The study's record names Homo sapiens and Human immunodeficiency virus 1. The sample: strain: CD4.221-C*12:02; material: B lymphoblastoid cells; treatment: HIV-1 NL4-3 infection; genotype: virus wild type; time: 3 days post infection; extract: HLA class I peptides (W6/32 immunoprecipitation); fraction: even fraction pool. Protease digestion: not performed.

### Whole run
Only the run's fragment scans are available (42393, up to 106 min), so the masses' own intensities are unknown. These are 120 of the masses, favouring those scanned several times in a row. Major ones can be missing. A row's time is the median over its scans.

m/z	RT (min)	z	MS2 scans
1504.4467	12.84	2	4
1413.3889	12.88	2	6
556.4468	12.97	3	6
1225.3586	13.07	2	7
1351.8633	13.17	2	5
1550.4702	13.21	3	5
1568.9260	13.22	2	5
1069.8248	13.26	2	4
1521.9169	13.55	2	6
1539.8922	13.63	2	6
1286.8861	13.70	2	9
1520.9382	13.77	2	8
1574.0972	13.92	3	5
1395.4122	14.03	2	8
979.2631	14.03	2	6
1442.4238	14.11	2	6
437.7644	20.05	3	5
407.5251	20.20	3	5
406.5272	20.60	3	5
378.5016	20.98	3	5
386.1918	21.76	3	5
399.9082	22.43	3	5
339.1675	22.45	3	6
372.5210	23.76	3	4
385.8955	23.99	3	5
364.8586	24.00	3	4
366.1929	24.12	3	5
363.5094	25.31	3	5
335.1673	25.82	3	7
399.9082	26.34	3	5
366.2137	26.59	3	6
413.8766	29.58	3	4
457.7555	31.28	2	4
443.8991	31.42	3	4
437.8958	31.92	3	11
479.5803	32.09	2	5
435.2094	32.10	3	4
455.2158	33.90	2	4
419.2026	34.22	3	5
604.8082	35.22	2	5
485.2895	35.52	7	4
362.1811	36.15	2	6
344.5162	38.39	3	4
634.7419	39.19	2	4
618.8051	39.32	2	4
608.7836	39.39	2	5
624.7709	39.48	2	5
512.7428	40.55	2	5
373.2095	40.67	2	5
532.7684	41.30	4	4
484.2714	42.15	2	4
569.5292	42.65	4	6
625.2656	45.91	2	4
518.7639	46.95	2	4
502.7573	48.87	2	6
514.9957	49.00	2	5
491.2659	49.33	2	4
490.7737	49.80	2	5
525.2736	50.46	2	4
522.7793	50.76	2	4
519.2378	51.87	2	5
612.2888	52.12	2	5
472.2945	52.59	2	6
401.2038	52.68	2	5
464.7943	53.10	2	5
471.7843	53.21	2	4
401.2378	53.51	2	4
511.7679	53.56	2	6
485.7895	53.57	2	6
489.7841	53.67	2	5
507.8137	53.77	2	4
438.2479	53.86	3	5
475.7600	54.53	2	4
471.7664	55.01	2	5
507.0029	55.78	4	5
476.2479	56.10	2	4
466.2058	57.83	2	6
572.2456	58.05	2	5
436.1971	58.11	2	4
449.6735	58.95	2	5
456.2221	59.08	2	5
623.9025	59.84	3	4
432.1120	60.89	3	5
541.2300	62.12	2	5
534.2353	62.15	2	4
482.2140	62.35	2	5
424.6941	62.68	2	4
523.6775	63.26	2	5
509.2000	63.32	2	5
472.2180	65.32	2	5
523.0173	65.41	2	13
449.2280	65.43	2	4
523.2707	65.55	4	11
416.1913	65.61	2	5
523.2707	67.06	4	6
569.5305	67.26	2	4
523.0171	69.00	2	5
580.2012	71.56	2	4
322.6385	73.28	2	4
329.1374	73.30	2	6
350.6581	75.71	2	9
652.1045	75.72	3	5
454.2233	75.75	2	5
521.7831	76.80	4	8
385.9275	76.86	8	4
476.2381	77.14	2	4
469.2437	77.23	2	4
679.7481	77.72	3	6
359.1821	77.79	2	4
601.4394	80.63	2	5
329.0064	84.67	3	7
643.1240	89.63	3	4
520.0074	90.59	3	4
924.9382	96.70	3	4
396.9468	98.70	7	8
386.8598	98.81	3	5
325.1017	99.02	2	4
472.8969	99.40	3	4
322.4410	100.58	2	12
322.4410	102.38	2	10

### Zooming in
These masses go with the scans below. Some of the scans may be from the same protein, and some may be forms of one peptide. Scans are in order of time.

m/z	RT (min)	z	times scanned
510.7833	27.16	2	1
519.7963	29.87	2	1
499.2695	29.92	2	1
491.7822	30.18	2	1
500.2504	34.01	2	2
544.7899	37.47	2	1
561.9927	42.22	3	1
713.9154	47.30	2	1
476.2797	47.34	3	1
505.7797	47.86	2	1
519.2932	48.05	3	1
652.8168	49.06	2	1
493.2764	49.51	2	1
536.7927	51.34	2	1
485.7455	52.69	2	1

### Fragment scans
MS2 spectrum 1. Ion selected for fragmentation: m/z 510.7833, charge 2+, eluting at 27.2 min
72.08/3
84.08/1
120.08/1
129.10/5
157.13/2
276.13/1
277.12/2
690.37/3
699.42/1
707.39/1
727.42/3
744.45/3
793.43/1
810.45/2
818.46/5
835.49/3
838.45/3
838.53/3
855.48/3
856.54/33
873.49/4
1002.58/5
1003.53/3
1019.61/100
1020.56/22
Proposed peptides:
1. VSRKQGAQF	probable, 90%
Protein: Nuclear pore complex protein Nup98-Nup96 (NUP98, P52948)
Identified fragments: 72.08 imm(V), 84.08 imm(K-NH3), 120.08 imm(F), 276.13 y2-H2O, 277.12 y2-NH3, 699.42 a7, 727.42 b7, 838.45 b8-NH3, 855.48 b8, 1020.56 parent

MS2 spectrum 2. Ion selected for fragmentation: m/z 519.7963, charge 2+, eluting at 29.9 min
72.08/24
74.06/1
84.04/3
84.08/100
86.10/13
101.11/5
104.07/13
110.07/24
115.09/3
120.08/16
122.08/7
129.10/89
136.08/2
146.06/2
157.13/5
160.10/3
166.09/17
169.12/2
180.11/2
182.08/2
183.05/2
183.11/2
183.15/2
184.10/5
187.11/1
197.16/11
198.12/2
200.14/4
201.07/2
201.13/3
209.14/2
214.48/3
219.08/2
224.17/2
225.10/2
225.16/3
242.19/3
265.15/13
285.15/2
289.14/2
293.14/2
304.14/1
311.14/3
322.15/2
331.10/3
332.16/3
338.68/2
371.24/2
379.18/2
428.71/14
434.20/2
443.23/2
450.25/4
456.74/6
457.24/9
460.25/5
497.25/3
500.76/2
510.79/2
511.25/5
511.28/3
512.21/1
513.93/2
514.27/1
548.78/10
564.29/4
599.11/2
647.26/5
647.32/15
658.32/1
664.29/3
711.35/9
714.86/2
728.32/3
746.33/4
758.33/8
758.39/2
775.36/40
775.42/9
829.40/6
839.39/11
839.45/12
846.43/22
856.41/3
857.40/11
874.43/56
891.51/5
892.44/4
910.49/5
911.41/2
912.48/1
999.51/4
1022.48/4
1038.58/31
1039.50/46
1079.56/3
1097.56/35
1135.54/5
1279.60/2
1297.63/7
Proposed peptides:
1. KAKFAGRNF	probable, 90%
Protein: Alpha-enolase (ENO1, P06733)
Identified fragments: 84.08 imm(K-NH3), 101.11 a1, 120.08 imm(F), 166.09 y1, 183.11 b2-NH3, 200.14 b2, 510.79 parent-H2O++, 511.28 parent-NH3++, 564.29 y5, 711.35 y6, 839.45 y7, 910.49 y8, 1038.58 parent

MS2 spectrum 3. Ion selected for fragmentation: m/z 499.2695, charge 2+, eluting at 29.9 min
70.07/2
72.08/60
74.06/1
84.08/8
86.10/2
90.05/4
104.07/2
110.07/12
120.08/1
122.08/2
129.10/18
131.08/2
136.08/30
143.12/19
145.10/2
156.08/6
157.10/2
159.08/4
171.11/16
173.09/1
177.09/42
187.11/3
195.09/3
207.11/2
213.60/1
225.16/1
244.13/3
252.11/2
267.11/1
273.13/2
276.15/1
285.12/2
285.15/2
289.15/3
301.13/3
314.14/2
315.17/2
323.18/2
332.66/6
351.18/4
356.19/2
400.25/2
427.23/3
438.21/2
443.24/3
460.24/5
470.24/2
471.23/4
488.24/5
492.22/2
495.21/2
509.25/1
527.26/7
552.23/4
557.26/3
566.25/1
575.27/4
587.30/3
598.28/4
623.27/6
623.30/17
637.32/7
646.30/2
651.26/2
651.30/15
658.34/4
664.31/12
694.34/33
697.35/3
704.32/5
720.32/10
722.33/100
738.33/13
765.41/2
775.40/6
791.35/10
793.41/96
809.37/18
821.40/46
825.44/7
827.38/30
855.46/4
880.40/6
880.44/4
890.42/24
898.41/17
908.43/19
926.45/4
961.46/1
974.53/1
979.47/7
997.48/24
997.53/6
Proposed peptides:
1. TAKVAEIEH	probable, 90%
Protein: T-complex protein 1 subunit beta (CCT2, P78371)
Identified fragments: 72.08 imm(V), 74.06 a1, 84.08 imm(K-NH3), 86.10 imm(L/I), 110.07 imm(H), 145.10 a2, 156.08 y1, 173.09 b2, 267.11 y2-H2O, 285.12 y2, 400.25 b4, 598.28 y5, 697.35 y6, 825.44 y7, 997.53 parent

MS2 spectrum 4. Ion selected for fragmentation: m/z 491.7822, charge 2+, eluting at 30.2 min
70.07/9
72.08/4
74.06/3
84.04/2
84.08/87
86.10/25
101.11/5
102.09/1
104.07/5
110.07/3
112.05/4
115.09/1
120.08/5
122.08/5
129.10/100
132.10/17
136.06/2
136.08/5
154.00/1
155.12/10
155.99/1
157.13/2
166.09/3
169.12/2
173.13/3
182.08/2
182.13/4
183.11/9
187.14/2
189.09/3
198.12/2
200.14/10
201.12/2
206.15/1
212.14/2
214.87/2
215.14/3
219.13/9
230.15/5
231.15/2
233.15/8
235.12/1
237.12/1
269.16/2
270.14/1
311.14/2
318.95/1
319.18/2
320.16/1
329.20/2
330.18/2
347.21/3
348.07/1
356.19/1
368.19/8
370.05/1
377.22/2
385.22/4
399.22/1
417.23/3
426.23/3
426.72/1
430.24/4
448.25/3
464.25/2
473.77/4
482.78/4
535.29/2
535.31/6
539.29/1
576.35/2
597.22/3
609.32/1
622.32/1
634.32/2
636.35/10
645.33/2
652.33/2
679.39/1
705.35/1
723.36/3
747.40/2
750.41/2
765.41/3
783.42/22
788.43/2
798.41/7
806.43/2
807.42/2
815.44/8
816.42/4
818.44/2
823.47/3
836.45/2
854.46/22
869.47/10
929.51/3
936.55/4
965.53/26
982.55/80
Proposed peptides:
1. KAFTKSSTL	confident, 99%
Protein: Zinc finger protein 708 (ZNF708, P17019) (or a close relative)
Identified fragments: 74.06 imm(T), 84.08 imm(K-NH3), 86.10 imm(L/I), 101.11 a1, 120.08 imm(F), 132.10 y1, 182.13 b2-H2O, 183.11 b2-NH3, 200.14 b2, 215.14 y2-H2O, 233.15 y2, 320.16 internal-AFT, 329.20 b3-H2O, 330.18 b3-NH3, 347.21 b3, 377.22 internal-FTK, 417.23 b8-H2O++, 426.23 b8++, 430.24 b4-H2O, 448.25 b4, 464.25 internal-FTKS, 482.78 parent-H2O++, 535.31 y5, 576.35 b5, 636.35 y6, 750.41 b7, 765.41 y7-H2O, 783.42 y7, 836.45 y8-H2O, 854.46 y8, 982.55 parent

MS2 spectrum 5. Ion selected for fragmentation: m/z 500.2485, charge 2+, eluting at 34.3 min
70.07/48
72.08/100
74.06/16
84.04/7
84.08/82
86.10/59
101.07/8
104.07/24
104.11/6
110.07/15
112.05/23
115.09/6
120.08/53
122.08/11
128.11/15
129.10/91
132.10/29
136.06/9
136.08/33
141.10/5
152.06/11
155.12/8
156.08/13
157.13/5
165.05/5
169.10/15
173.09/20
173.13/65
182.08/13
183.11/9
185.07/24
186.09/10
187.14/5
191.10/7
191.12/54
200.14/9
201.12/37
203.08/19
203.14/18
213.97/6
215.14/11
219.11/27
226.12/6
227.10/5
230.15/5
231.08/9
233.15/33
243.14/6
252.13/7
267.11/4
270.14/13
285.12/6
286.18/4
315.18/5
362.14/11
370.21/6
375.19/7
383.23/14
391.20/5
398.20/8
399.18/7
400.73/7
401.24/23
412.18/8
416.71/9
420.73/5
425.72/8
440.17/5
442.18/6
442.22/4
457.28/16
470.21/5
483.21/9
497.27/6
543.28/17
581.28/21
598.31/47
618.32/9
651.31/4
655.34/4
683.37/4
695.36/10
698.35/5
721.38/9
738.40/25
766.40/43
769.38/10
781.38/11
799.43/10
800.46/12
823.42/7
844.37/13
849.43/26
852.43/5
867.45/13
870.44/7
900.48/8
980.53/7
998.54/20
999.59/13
Proposed peptides:
1. FAYGQNKTA	probable, 90%
Protein: Nuclear pore complex protein Nup98-Nup96 (NUP98, P52948)
Identified fragments: 74.06 imm(T), 84.04 imm(Q-NH3), 84.08 imm(K-NH3), 101.07 imm(Q), 120.08 imm(F), 136.08 imm(Y), 173.09 y2-H2O, 191.10 y2, 191.12 a2, 219.11 b2, 391.20 y7++, 618.32 y6, 781.38 y7, 852.43 y8

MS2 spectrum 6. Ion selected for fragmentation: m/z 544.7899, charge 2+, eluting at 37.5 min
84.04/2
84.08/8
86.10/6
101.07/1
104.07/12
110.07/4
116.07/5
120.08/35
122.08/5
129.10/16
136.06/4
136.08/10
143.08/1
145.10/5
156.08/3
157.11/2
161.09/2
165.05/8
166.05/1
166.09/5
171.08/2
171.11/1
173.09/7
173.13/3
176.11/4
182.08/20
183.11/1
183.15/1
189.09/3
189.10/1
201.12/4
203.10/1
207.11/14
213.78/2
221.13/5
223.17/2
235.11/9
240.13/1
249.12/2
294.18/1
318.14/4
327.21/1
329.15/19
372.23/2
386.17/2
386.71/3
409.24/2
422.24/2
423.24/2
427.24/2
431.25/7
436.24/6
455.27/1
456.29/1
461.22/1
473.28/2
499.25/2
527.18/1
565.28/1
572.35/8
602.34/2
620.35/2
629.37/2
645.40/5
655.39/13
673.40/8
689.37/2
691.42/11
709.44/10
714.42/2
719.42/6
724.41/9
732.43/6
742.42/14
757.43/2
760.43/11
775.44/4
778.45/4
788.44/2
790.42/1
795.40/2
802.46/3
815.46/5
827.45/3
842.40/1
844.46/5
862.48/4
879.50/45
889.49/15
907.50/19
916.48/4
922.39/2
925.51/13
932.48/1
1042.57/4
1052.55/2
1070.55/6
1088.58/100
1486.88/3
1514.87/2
Proposed peptides:
1. RSKTVTSFY	confident, 99%
Protein: Branched-chain alpha-ketoacid dehydrogenase kinase (BCKDK, O14874)
Identified fragments: 84.08 imm(K-NH3), 120.08 imm(F), 136.08 imm(Y), 182.08 y1, 329.15 y2, 372.23 b3, 455.27 b4-H2O, 473.28 b4, 572.35 b5, 645.40 a6, 655.39 b6-H2O, 673.40 b6, 732.43 a7, 742.42 b7-H2O, 760.43 b7, 879.50 a8, 889.49 b8-H2O, 907.50 b8, 932.48 y8, 1088.58 parent

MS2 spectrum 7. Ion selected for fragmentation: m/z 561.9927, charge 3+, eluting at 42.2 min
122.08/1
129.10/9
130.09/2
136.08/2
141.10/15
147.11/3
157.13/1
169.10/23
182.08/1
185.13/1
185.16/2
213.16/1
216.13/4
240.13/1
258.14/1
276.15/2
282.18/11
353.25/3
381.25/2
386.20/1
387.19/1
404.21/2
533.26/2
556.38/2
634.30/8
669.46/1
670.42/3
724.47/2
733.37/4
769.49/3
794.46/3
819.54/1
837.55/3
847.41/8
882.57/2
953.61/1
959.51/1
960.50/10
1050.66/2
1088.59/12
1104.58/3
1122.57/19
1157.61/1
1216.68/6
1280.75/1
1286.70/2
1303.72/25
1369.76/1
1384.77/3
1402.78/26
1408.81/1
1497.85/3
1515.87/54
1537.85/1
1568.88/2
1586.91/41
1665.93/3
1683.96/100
Proposed peptides:
1. PALVSKKLNVTEQEK	confident, 99%
Protein: Alpha-enolase (ENO1, P06733)
Identified fragments: 129.10 y1-H2O, 130.09 y1-NH3, 141.10 a2, 147.11 y1, 157.13 internal-AL-CO, 169.10 b2, 185.13 internal-AL, 185.16 internal-LV-CO, 213.16 internal-LV, 216.13 internal-SK, 258.14 y2-H2O, 276.15 y2, 282.18 b3, 353.25 a4, 381.25 b4, 386.20 y3-H2O, 387.19 y3-NH3, 404.21 y3, 533.26 y4, 634.30 y5, 724.47 b7, 733.37 y6, 819.54 b8-H2O, 837.55 b8, 847.41 y7, 960.50 y8, 1050.66 b10, 1088.59 y9, 1216.68 y10, 1280.75 b12, 1286.70 y11-NH3, 1303.72 y11, 1384.77 y12-H2O, 1402.78 y12, 1408.81 b13, 1497.85 y13-H2O, 1515.87 y13, 1537.85 b14, 1568.88 y14-H2O, 1586.91 y14, 1683.96 parent

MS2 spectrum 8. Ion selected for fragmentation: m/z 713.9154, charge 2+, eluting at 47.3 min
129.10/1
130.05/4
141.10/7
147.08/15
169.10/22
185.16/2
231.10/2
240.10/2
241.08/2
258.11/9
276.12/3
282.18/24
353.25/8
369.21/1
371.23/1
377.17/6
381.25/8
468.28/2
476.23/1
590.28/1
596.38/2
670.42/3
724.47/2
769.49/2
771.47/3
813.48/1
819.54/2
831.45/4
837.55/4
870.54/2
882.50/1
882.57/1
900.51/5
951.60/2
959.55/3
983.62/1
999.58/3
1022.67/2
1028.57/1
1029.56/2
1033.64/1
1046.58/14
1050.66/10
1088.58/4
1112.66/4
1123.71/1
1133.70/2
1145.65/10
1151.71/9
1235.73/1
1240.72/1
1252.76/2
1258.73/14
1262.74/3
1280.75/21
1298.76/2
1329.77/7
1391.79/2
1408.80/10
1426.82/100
Relative to scan 7, the neutral mass is about 257.14 Da lighter. The peaks in common include scan 7's b2, b3, b4, b7, b8, b10 and b12. Shifted by that mass: that scan's y3 to 147.08 (y1 here), y4 to 276.12 (y2 here), y5 to 377.17 (y3 here), y6 to 476.23 (y4 here), y7 to 590.28 (y5 here).
Proposed peptides:
1. PALVSKKLNVTEQ	confident, 99%
Protein: Alpha-enolase (ENO1, P06733)
Identified fragments: 130.05 y1-NH3, 141.10 a2, 147.08 y1, 169.10 b2, 231.10 internal-TE, 258.11 y2-H2O, 276.12 y2, 282.18 b3, 353.25 a4, 371.23 internal-ALVS, 377.17 y3, 381.25 b4, 468.28 b5, 476.23 y4, 590.28 y5, 596.38 b6, 724.47 b7, 819.54 b8-H2O, 831.45 y7, 837.55 b8, 951.60 b9, 959.55 y8, 1022.67 a10, 1028.57 y9-H2O, 1029.56 y9-NH3, 1033.64 b10-NH3, 1046.58 y9, 1050.66 b10, 1123.71 a11, 1133.70 b11-H2O, 1145.65 y10, 1151.71 b11, 1240.72 y11-H2O, 1252.76 a12, 1258.73 y11, 1262.74 b12-H2O, 1280.75 b12, 1329.77 y12, 1426.82 parent

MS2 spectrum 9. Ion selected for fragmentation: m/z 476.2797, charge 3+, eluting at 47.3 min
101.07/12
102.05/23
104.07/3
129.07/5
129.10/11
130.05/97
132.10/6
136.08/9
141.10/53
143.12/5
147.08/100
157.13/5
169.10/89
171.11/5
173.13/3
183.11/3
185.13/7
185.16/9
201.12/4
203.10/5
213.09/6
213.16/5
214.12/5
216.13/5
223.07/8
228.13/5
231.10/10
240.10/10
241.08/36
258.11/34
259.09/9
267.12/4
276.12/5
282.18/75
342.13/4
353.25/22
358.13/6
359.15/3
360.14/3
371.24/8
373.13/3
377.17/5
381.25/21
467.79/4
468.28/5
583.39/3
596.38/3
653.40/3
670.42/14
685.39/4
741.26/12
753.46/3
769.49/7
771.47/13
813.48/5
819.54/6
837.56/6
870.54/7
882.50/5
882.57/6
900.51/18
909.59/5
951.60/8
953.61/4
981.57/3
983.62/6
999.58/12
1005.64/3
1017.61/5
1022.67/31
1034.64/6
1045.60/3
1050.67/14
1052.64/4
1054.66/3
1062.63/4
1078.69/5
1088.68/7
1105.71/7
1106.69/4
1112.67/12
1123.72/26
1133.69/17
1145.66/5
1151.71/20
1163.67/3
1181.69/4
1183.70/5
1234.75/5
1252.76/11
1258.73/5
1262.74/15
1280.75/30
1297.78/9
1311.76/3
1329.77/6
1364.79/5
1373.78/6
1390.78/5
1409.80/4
The same neutral mass as scan 8, in a different charge state and at about the same time. Recurring here: scan 8's b10, b11, b12, y1, y2, y3, y11 and y12.
Proposed peptides:
1. PALVSKKLNVTEQ	confident, 99%
Protein: Alpha-enolase (ENO1, P06733)
Identified fragments: 101.07 imm(Q), 102.05 imm(E), 129.07 y1-H2O, 130.05 y1-NH3, 141.10 a2, 147.08 y1, 157.13 internal-AL-CO, 169.10 b2, 173.13 internal-VT-CO, 183.11 internal-VT-H2O, 185.13 internal-AL, 185.16 internal-LV-CO, 201.12 internal-VT, 203.10 internal-TE-CO, 213.09 internal-TE-H2O, 213.16 internal-LV, 214.12 internal-NV, 216.13 internal-SK, 228.13 internal-LN, 231.10 internal-TE, 258.11 y2-H2O, 259.09 y2-NH3, 276.12 y2, 282.18 b3, 353.25 a4, 359.15 y3-H2O, 360.14 y3-NH3, 377.17 y3, 381.25 b4, 467.79 b9-NH3++, 468.28 b5, 596.38 b6, 819.54 b8-H2O, 837.56 b8, 951.60 b9, 1022.67 a10, 1050.67 b10, 1123.72 a11, 1151.71 b11, 1252.76 a12, 1258.73 y11, 1262.74 b12-H2O, 1280.75 b12, 1311.76 y12-H2O, 1329.77 y12

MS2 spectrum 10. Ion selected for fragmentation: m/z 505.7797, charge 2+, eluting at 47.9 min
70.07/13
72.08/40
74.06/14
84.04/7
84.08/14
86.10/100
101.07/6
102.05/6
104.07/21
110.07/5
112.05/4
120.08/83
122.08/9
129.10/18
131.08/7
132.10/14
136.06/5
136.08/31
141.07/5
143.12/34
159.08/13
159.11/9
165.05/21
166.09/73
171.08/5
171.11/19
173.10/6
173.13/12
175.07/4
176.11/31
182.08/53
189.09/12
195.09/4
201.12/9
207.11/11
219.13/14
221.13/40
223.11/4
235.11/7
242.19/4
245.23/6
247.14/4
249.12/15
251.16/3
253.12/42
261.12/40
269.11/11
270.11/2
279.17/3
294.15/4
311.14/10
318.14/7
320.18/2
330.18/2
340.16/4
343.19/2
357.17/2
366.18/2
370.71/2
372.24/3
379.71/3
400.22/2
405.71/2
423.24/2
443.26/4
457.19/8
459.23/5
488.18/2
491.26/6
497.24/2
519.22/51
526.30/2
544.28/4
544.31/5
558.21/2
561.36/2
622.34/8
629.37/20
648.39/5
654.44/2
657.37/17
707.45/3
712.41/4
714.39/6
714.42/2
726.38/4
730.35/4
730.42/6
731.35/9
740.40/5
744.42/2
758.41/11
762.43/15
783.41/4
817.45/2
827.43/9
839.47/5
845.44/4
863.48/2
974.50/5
Proposed peptides:
1. FTNSKLTSL	confident, 99%
Protein: DNA mismatch repair protein Msh2 (MSH2, P43246)
Identified fragments: 74.06 imm(T), 84.08 imm(K-NH3), 86.10 imm(L/I), 120.08 imm(F), 132.10 y1, 201.12 y2-H2O, 219.13 y2, 221.13 a2, 249.12 b2, 320.18 y3, 330.18 internal-NSK, 423.24 y8-H2O++, 443.26 internal-NSKL, 561.36 y5, 648.39 y6, 744.42 y7-H2O, 762.43 y7, 863.48 y8

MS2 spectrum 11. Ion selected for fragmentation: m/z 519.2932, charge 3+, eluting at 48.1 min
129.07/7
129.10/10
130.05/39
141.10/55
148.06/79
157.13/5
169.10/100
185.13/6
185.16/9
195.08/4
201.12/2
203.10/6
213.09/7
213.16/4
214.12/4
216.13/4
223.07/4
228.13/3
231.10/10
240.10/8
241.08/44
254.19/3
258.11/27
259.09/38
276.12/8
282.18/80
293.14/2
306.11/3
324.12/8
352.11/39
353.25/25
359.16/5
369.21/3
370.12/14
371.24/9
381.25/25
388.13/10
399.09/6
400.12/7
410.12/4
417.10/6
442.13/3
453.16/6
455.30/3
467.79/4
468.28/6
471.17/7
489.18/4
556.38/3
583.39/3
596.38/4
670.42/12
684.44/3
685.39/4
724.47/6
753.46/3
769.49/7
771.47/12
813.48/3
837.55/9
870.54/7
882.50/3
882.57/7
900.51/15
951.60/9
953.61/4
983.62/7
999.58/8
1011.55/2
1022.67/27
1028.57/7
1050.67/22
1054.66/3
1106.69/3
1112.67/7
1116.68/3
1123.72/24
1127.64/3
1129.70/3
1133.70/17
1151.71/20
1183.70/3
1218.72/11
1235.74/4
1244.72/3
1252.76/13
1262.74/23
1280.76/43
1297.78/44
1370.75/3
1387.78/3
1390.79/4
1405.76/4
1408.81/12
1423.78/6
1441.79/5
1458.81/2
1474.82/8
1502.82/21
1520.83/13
Compared with scan 7, the neutral mass is about 128.10 Da lighter. The peaks in common include that scan's b2, b3, b4, b7, b8, b10, b12 and b13. Shifted by that mass: that scan's y2 to 148.06 (y1 here), y3 to 276.12 (y2 here), y13 to 1387.78 (y12 here), y14 to 1458.81 (y13 here).
Proposed peptides:
1. PALVSKKLNVTEQE	confident, 99%
Protein: Alpha-enolase (ENO1, P06733)
Identified fragments: 130.05 y1-H2O, 141.10 a2, 148.06 y1, 157.13 internal-AL-CO, 169.10 b2, 185.13 internal-AL, 185.16 internal-LV-CO, 201.12 internal-VT, 203.10 internal-TE-CO, 213.09 internal-TE-H2O, 213.16 internal-LV, 214.12 internal-NV, 216.13 internal-SK, 228.13 internal-LN, 231.10 internal-TE, 254.19 a3, 258.11 y2-H2O, 259.09 y2-NH3, 276.12 y2, 282.18 b3, 353.25 a4, 359.16 internal-TEQ, 381.25 b4, 388.13 y3-NH3, 455.30 internal-KLNV, 467.79 b9-NH3++, 468.28 b5, 489.18 y4-NH3, 596.38 b6, 685.39 y12-H2O++, 724.47 b7, 837.55 b8, 951.60 b9, 1022.67 a10, 1050.67 b10, 1123.72 a11, 1133.70 b11-H2O, 1151.71 b11, 1252.76 a12, 1262.74 b12-H2O, 1280.76 b12, 1370.75 y12-NH3, 1387.78 y12, 1390.79 b13-H2O, 1408.81 b13, 1441.79 y13-NH3, 1458.81 y13

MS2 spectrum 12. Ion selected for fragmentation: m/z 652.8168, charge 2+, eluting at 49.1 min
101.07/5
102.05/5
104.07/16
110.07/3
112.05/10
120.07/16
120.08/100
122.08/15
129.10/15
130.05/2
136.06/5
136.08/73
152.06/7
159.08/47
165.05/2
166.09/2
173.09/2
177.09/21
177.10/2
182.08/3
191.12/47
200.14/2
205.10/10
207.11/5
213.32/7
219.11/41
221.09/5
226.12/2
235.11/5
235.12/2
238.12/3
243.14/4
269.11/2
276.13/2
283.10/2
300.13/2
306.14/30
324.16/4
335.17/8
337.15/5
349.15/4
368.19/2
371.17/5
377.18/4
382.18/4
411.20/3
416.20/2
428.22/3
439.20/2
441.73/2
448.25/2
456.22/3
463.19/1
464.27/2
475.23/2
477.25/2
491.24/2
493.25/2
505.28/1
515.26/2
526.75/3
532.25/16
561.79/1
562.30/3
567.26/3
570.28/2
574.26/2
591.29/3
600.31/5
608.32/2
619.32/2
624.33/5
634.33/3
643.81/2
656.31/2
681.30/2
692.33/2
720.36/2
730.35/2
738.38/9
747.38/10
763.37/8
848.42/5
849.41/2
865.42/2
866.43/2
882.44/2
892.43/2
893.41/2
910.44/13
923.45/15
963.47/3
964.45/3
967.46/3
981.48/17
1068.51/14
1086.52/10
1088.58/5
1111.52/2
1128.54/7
Relative to scan 5, this peptide measures about 305.14 Da heavier. Recurring here: that scan's b2. Shifted by that mass: scan 5's y6 to 923.45 (y9 here), y7 to 1086.52 (y10 here).
Proposed peptides:
1. FAYGQNKTAFGT	confident, 99%
Protein: Nuclear pore complex protein Nup98-Nup96 (NUP98, P52948)
Identified fragments: 101.07 imm(Q), 102.05 y1-H2O, 120.07 y1, 120.08 imm(F), 136.08 imm(Y), 159.08 y2-H2O, 173.09 internal-TA, 177.09 y2, 177.10 internal-FG-CO, 191.12 a2, 205.10 internal-FG, 207.11 internal-AY-CO, 219.11 b2, 221.09 internal-YG, 235.11 internal-AY, 243.14 internal-NK, 276.13 internal-AFG, 300.13 internal-GQN, 306.14 y3-H2O, 324.16 y3, 349.15 internal-YGQ, 377.18 y4-H2O, 382.18 b3, 411.20 a4, 428.22 internal-GQNK, 439.20 b4, 448.25 internal-KTAF, 463.19 internal-YGQN, 491.24 b9++, 567.26 b5, 570.28 y11-H2O++, 624.33 y6, 643.81 parent-H2O++, 681.30 b6, 720.36 y7-H2O, 738.38 y7, 848.42 y8-H2O, 849.41 y8-NH3, 866.43 y8, 882.44 a8, 892.43 b8-H2O, 893.41 b8-NH3, 910.44 b8, 923.45 y9, 963.47 b9-H2O, 964.45 b9-NH3, 981.48 b9, 1068.51 y10-H2O, 1086.52 y10, 1111.52 b10-NH3, 1128.54 b10

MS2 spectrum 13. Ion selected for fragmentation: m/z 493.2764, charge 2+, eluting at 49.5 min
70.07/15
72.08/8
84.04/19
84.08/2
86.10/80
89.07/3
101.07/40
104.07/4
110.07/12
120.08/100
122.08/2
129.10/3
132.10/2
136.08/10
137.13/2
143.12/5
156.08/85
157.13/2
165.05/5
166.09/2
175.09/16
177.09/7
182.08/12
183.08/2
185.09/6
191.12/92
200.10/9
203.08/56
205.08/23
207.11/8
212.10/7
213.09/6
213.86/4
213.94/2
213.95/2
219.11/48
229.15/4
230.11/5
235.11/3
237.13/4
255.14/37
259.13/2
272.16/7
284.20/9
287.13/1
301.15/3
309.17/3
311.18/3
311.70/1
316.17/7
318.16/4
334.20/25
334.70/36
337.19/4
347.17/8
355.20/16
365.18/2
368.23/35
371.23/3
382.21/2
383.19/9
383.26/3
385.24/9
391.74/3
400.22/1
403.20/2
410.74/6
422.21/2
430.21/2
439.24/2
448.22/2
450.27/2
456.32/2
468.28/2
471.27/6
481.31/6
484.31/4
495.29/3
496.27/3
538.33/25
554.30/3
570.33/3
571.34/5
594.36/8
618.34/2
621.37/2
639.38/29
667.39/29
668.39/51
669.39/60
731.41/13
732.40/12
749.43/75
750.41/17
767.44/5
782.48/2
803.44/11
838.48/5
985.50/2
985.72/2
Proposed peptides:
1. FAQTGIIVH	confident, 99%
Protein: Mitochondrial protein C2orf69 (C2orf69, Q8N8R5)
Identified fragments: 72.08 imm(V), 84.04 imm(Q-NH3), 86.10 imm(L/I), 101.07 imm(Q), 110.07 imm(H), 120.08 imm(F), 156.08 y1, 191.12 a2, 200.10 internal-AQ, 212.10 internal-QT-H2O, 219.11 b2, 230.11 internal-QT, 237.13 y2-H2O, 255.14 y2, 272.16 internal-TGI, 284.20 internal-GII, 287.13 internal-QTG, 301.15 internal-AQT, 347.17 b3, 368.23 y3, 383.26 internal-GIIV, 385.24 internal-TGII, 400.22 internal-QTGI, 410.74 y8-H2O++, 430.21 b4-H2O, 448.22 b4, 481.31 y4, 538.33 y5, 621.37 y6-H2O, 639.38 y6, 749.43 y7-H2O, 750.41 y7-NH3, 767.44 y7, 838.48 y8

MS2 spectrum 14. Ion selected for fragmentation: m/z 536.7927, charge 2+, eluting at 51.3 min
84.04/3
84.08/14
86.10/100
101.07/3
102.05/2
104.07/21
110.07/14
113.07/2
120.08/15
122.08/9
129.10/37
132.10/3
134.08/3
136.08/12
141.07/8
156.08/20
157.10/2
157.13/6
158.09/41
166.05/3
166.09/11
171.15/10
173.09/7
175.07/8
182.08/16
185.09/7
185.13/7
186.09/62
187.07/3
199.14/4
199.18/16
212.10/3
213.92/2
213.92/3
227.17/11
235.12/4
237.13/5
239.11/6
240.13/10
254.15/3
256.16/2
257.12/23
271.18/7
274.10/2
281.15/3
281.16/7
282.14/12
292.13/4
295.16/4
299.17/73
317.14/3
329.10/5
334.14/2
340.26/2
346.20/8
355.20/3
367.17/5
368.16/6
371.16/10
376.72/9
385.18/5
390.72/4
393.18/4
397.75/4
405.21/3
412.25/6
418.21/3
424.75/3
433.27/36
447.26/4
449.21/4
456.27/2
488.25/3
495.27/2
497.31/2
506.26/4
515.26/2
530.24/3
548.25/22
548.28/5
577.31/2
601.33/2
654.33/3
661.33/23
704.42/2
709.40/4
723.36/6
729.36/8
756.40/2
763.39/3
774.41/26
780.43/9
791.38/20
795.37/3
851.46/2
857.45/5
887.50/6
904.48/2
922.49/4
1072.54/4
Proposed peptides:
1. NAIIIYQTH	confident, 99%
Protein: Ceramide transfer protein (CERT1, Q9Y5P4)
Identified fragments: 84.04 imm(Q-NH3), 86.10 imm(L/I), 101.07 imm(Q), 110.07 imm(H), 136.08 imm(Y), 156.08 y1, 157.13 internal-AI-CO, 158.09 a2, 185.13 internal-AI, 186.09 b2, 199.18 internal-II-CO, 227.17 internal-II, 239.11 y2-H2O, 257.12 y2, 271.18 a3, 281.16 b3-H2O, 282.14 b3-NH3, 292.13 internal-YQ, 299.17 b3, 340.26 internal-III, 367.17 y3-H2O, 368.16 y3-NH3, 385.18 y3, 393.18 internal-YQT, 405.21 internal-IYQ, 412.25 b4, 506.26 internal-IYQT, 530.24 y4-H2O, 548.25 y4, 661.33 y5, 756.40 y6-H2O, 774.41 y6, 887.50 y7

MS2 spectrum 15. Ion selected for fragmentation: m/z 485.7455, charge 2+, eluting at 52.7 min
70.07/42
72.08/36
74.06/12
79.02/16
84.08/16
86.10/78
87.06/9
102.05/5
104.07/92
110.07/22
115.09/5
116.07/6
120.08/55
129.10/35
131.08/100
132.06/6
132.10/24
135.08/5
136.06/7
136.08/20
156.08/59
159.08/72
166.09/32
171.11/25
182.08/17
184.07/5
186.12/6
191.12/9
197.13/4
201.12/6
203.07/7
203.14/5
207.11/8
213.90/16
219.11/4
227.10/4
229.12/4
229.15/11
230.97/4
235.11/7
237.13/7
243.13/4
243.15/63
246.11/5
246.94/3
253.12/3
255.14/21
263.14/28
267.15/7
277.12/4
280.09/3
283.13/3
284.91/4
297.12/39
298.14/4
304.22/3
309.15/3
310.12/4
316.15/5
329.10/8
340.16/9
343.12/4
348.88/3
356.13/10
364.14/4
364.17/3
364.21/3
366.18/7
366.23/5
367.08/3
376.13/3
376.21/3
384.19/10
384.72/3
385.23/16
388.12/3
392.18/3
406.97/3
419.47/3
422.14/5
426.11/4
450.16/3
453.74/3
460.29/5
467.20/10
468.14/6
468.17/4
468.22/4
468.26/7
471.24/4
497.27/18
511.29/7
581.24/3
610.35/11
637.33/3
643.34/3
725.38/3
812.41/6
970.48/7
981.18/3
Proposed peptides:
1. SASDLLEVH	confident, 99%
Protein: Serine/threonine-protein kinase TAO1 (TAOK1, Q7L7X3) (or a close relative)
Identified fragments: 72.08 imm(V), 86.10 imm(L/I), 102.05 imm(E), 110.07 imm(H), 131.08 a2, 156.08 y1, 159.08 b2, 237.13 y2-H2O, 246.11 b3, 255.14 y2, 298.14 internal-SDL-H2O, 316.15 internal-SDL, 343.12 b4-H2O, 366.18 y3-H2O, 384.19 y3, 471.24 internal-DLLE, 497.27 y4, 610.35 y5, 725.38 y6, 812.41 y7, 970.48 parent

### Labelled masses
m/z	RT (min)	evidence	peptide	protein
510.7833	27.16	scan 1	VSRKQGAQF	NUP98
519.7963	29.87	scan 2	KAKFAGRNF	ENO1
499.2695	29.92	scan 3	TAKVAEIEH	CCT2
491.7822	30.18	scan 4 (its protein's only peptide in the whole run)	KAFTKSSTL	ZNF708 (or a close relative) (rests on one peptide)
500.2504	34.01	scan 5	FAYGQNKTA	NUP98
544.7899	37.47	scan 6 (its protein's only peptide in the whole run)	RSKTVTSFY	BCKDK (rests on one peptide)
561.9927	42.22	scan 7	PALVSKKLNVTEQEK	ENO1
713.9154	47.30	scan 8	PALVSKKLNVTEQ	ENO1
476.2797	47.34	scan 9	PALVSKKLNVTEQ	ENO1
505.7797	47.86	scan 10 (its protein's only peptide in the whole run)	FTNSKLTSL	MSH2 (rests on one peptide)
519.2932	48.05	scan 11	PALVSKKLNVTEQE	ENO1
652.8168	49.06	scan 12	FAYGQNKTAFGT	NUP98
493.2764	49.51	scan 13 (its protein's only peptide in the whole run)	FAQTGIIVH	C2orf69 (rests on one peptide)
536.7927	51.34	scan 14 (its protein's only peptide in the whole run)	NAIIIYQTH	CERT1 (rests on one peptide)
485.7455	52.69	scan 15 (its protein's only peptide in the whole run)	SASDLLEVH	TAOK1 (or a close relative) (rests on one peptide)

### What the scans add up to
- Scans 1, 5 and 12: 3 peptides of Nuclear pore complex protein Nup98-Nup96 (NUP98, P52948). These scans cover residues 250-261 and 855-863 of its 1817 residues.
- Scans 2, 7, 8, 9 and 11: 4 peptides of Alpha-enolase (ENO1, P06733). These scans cover residues 75-89 and 420-428 of its 434 residues.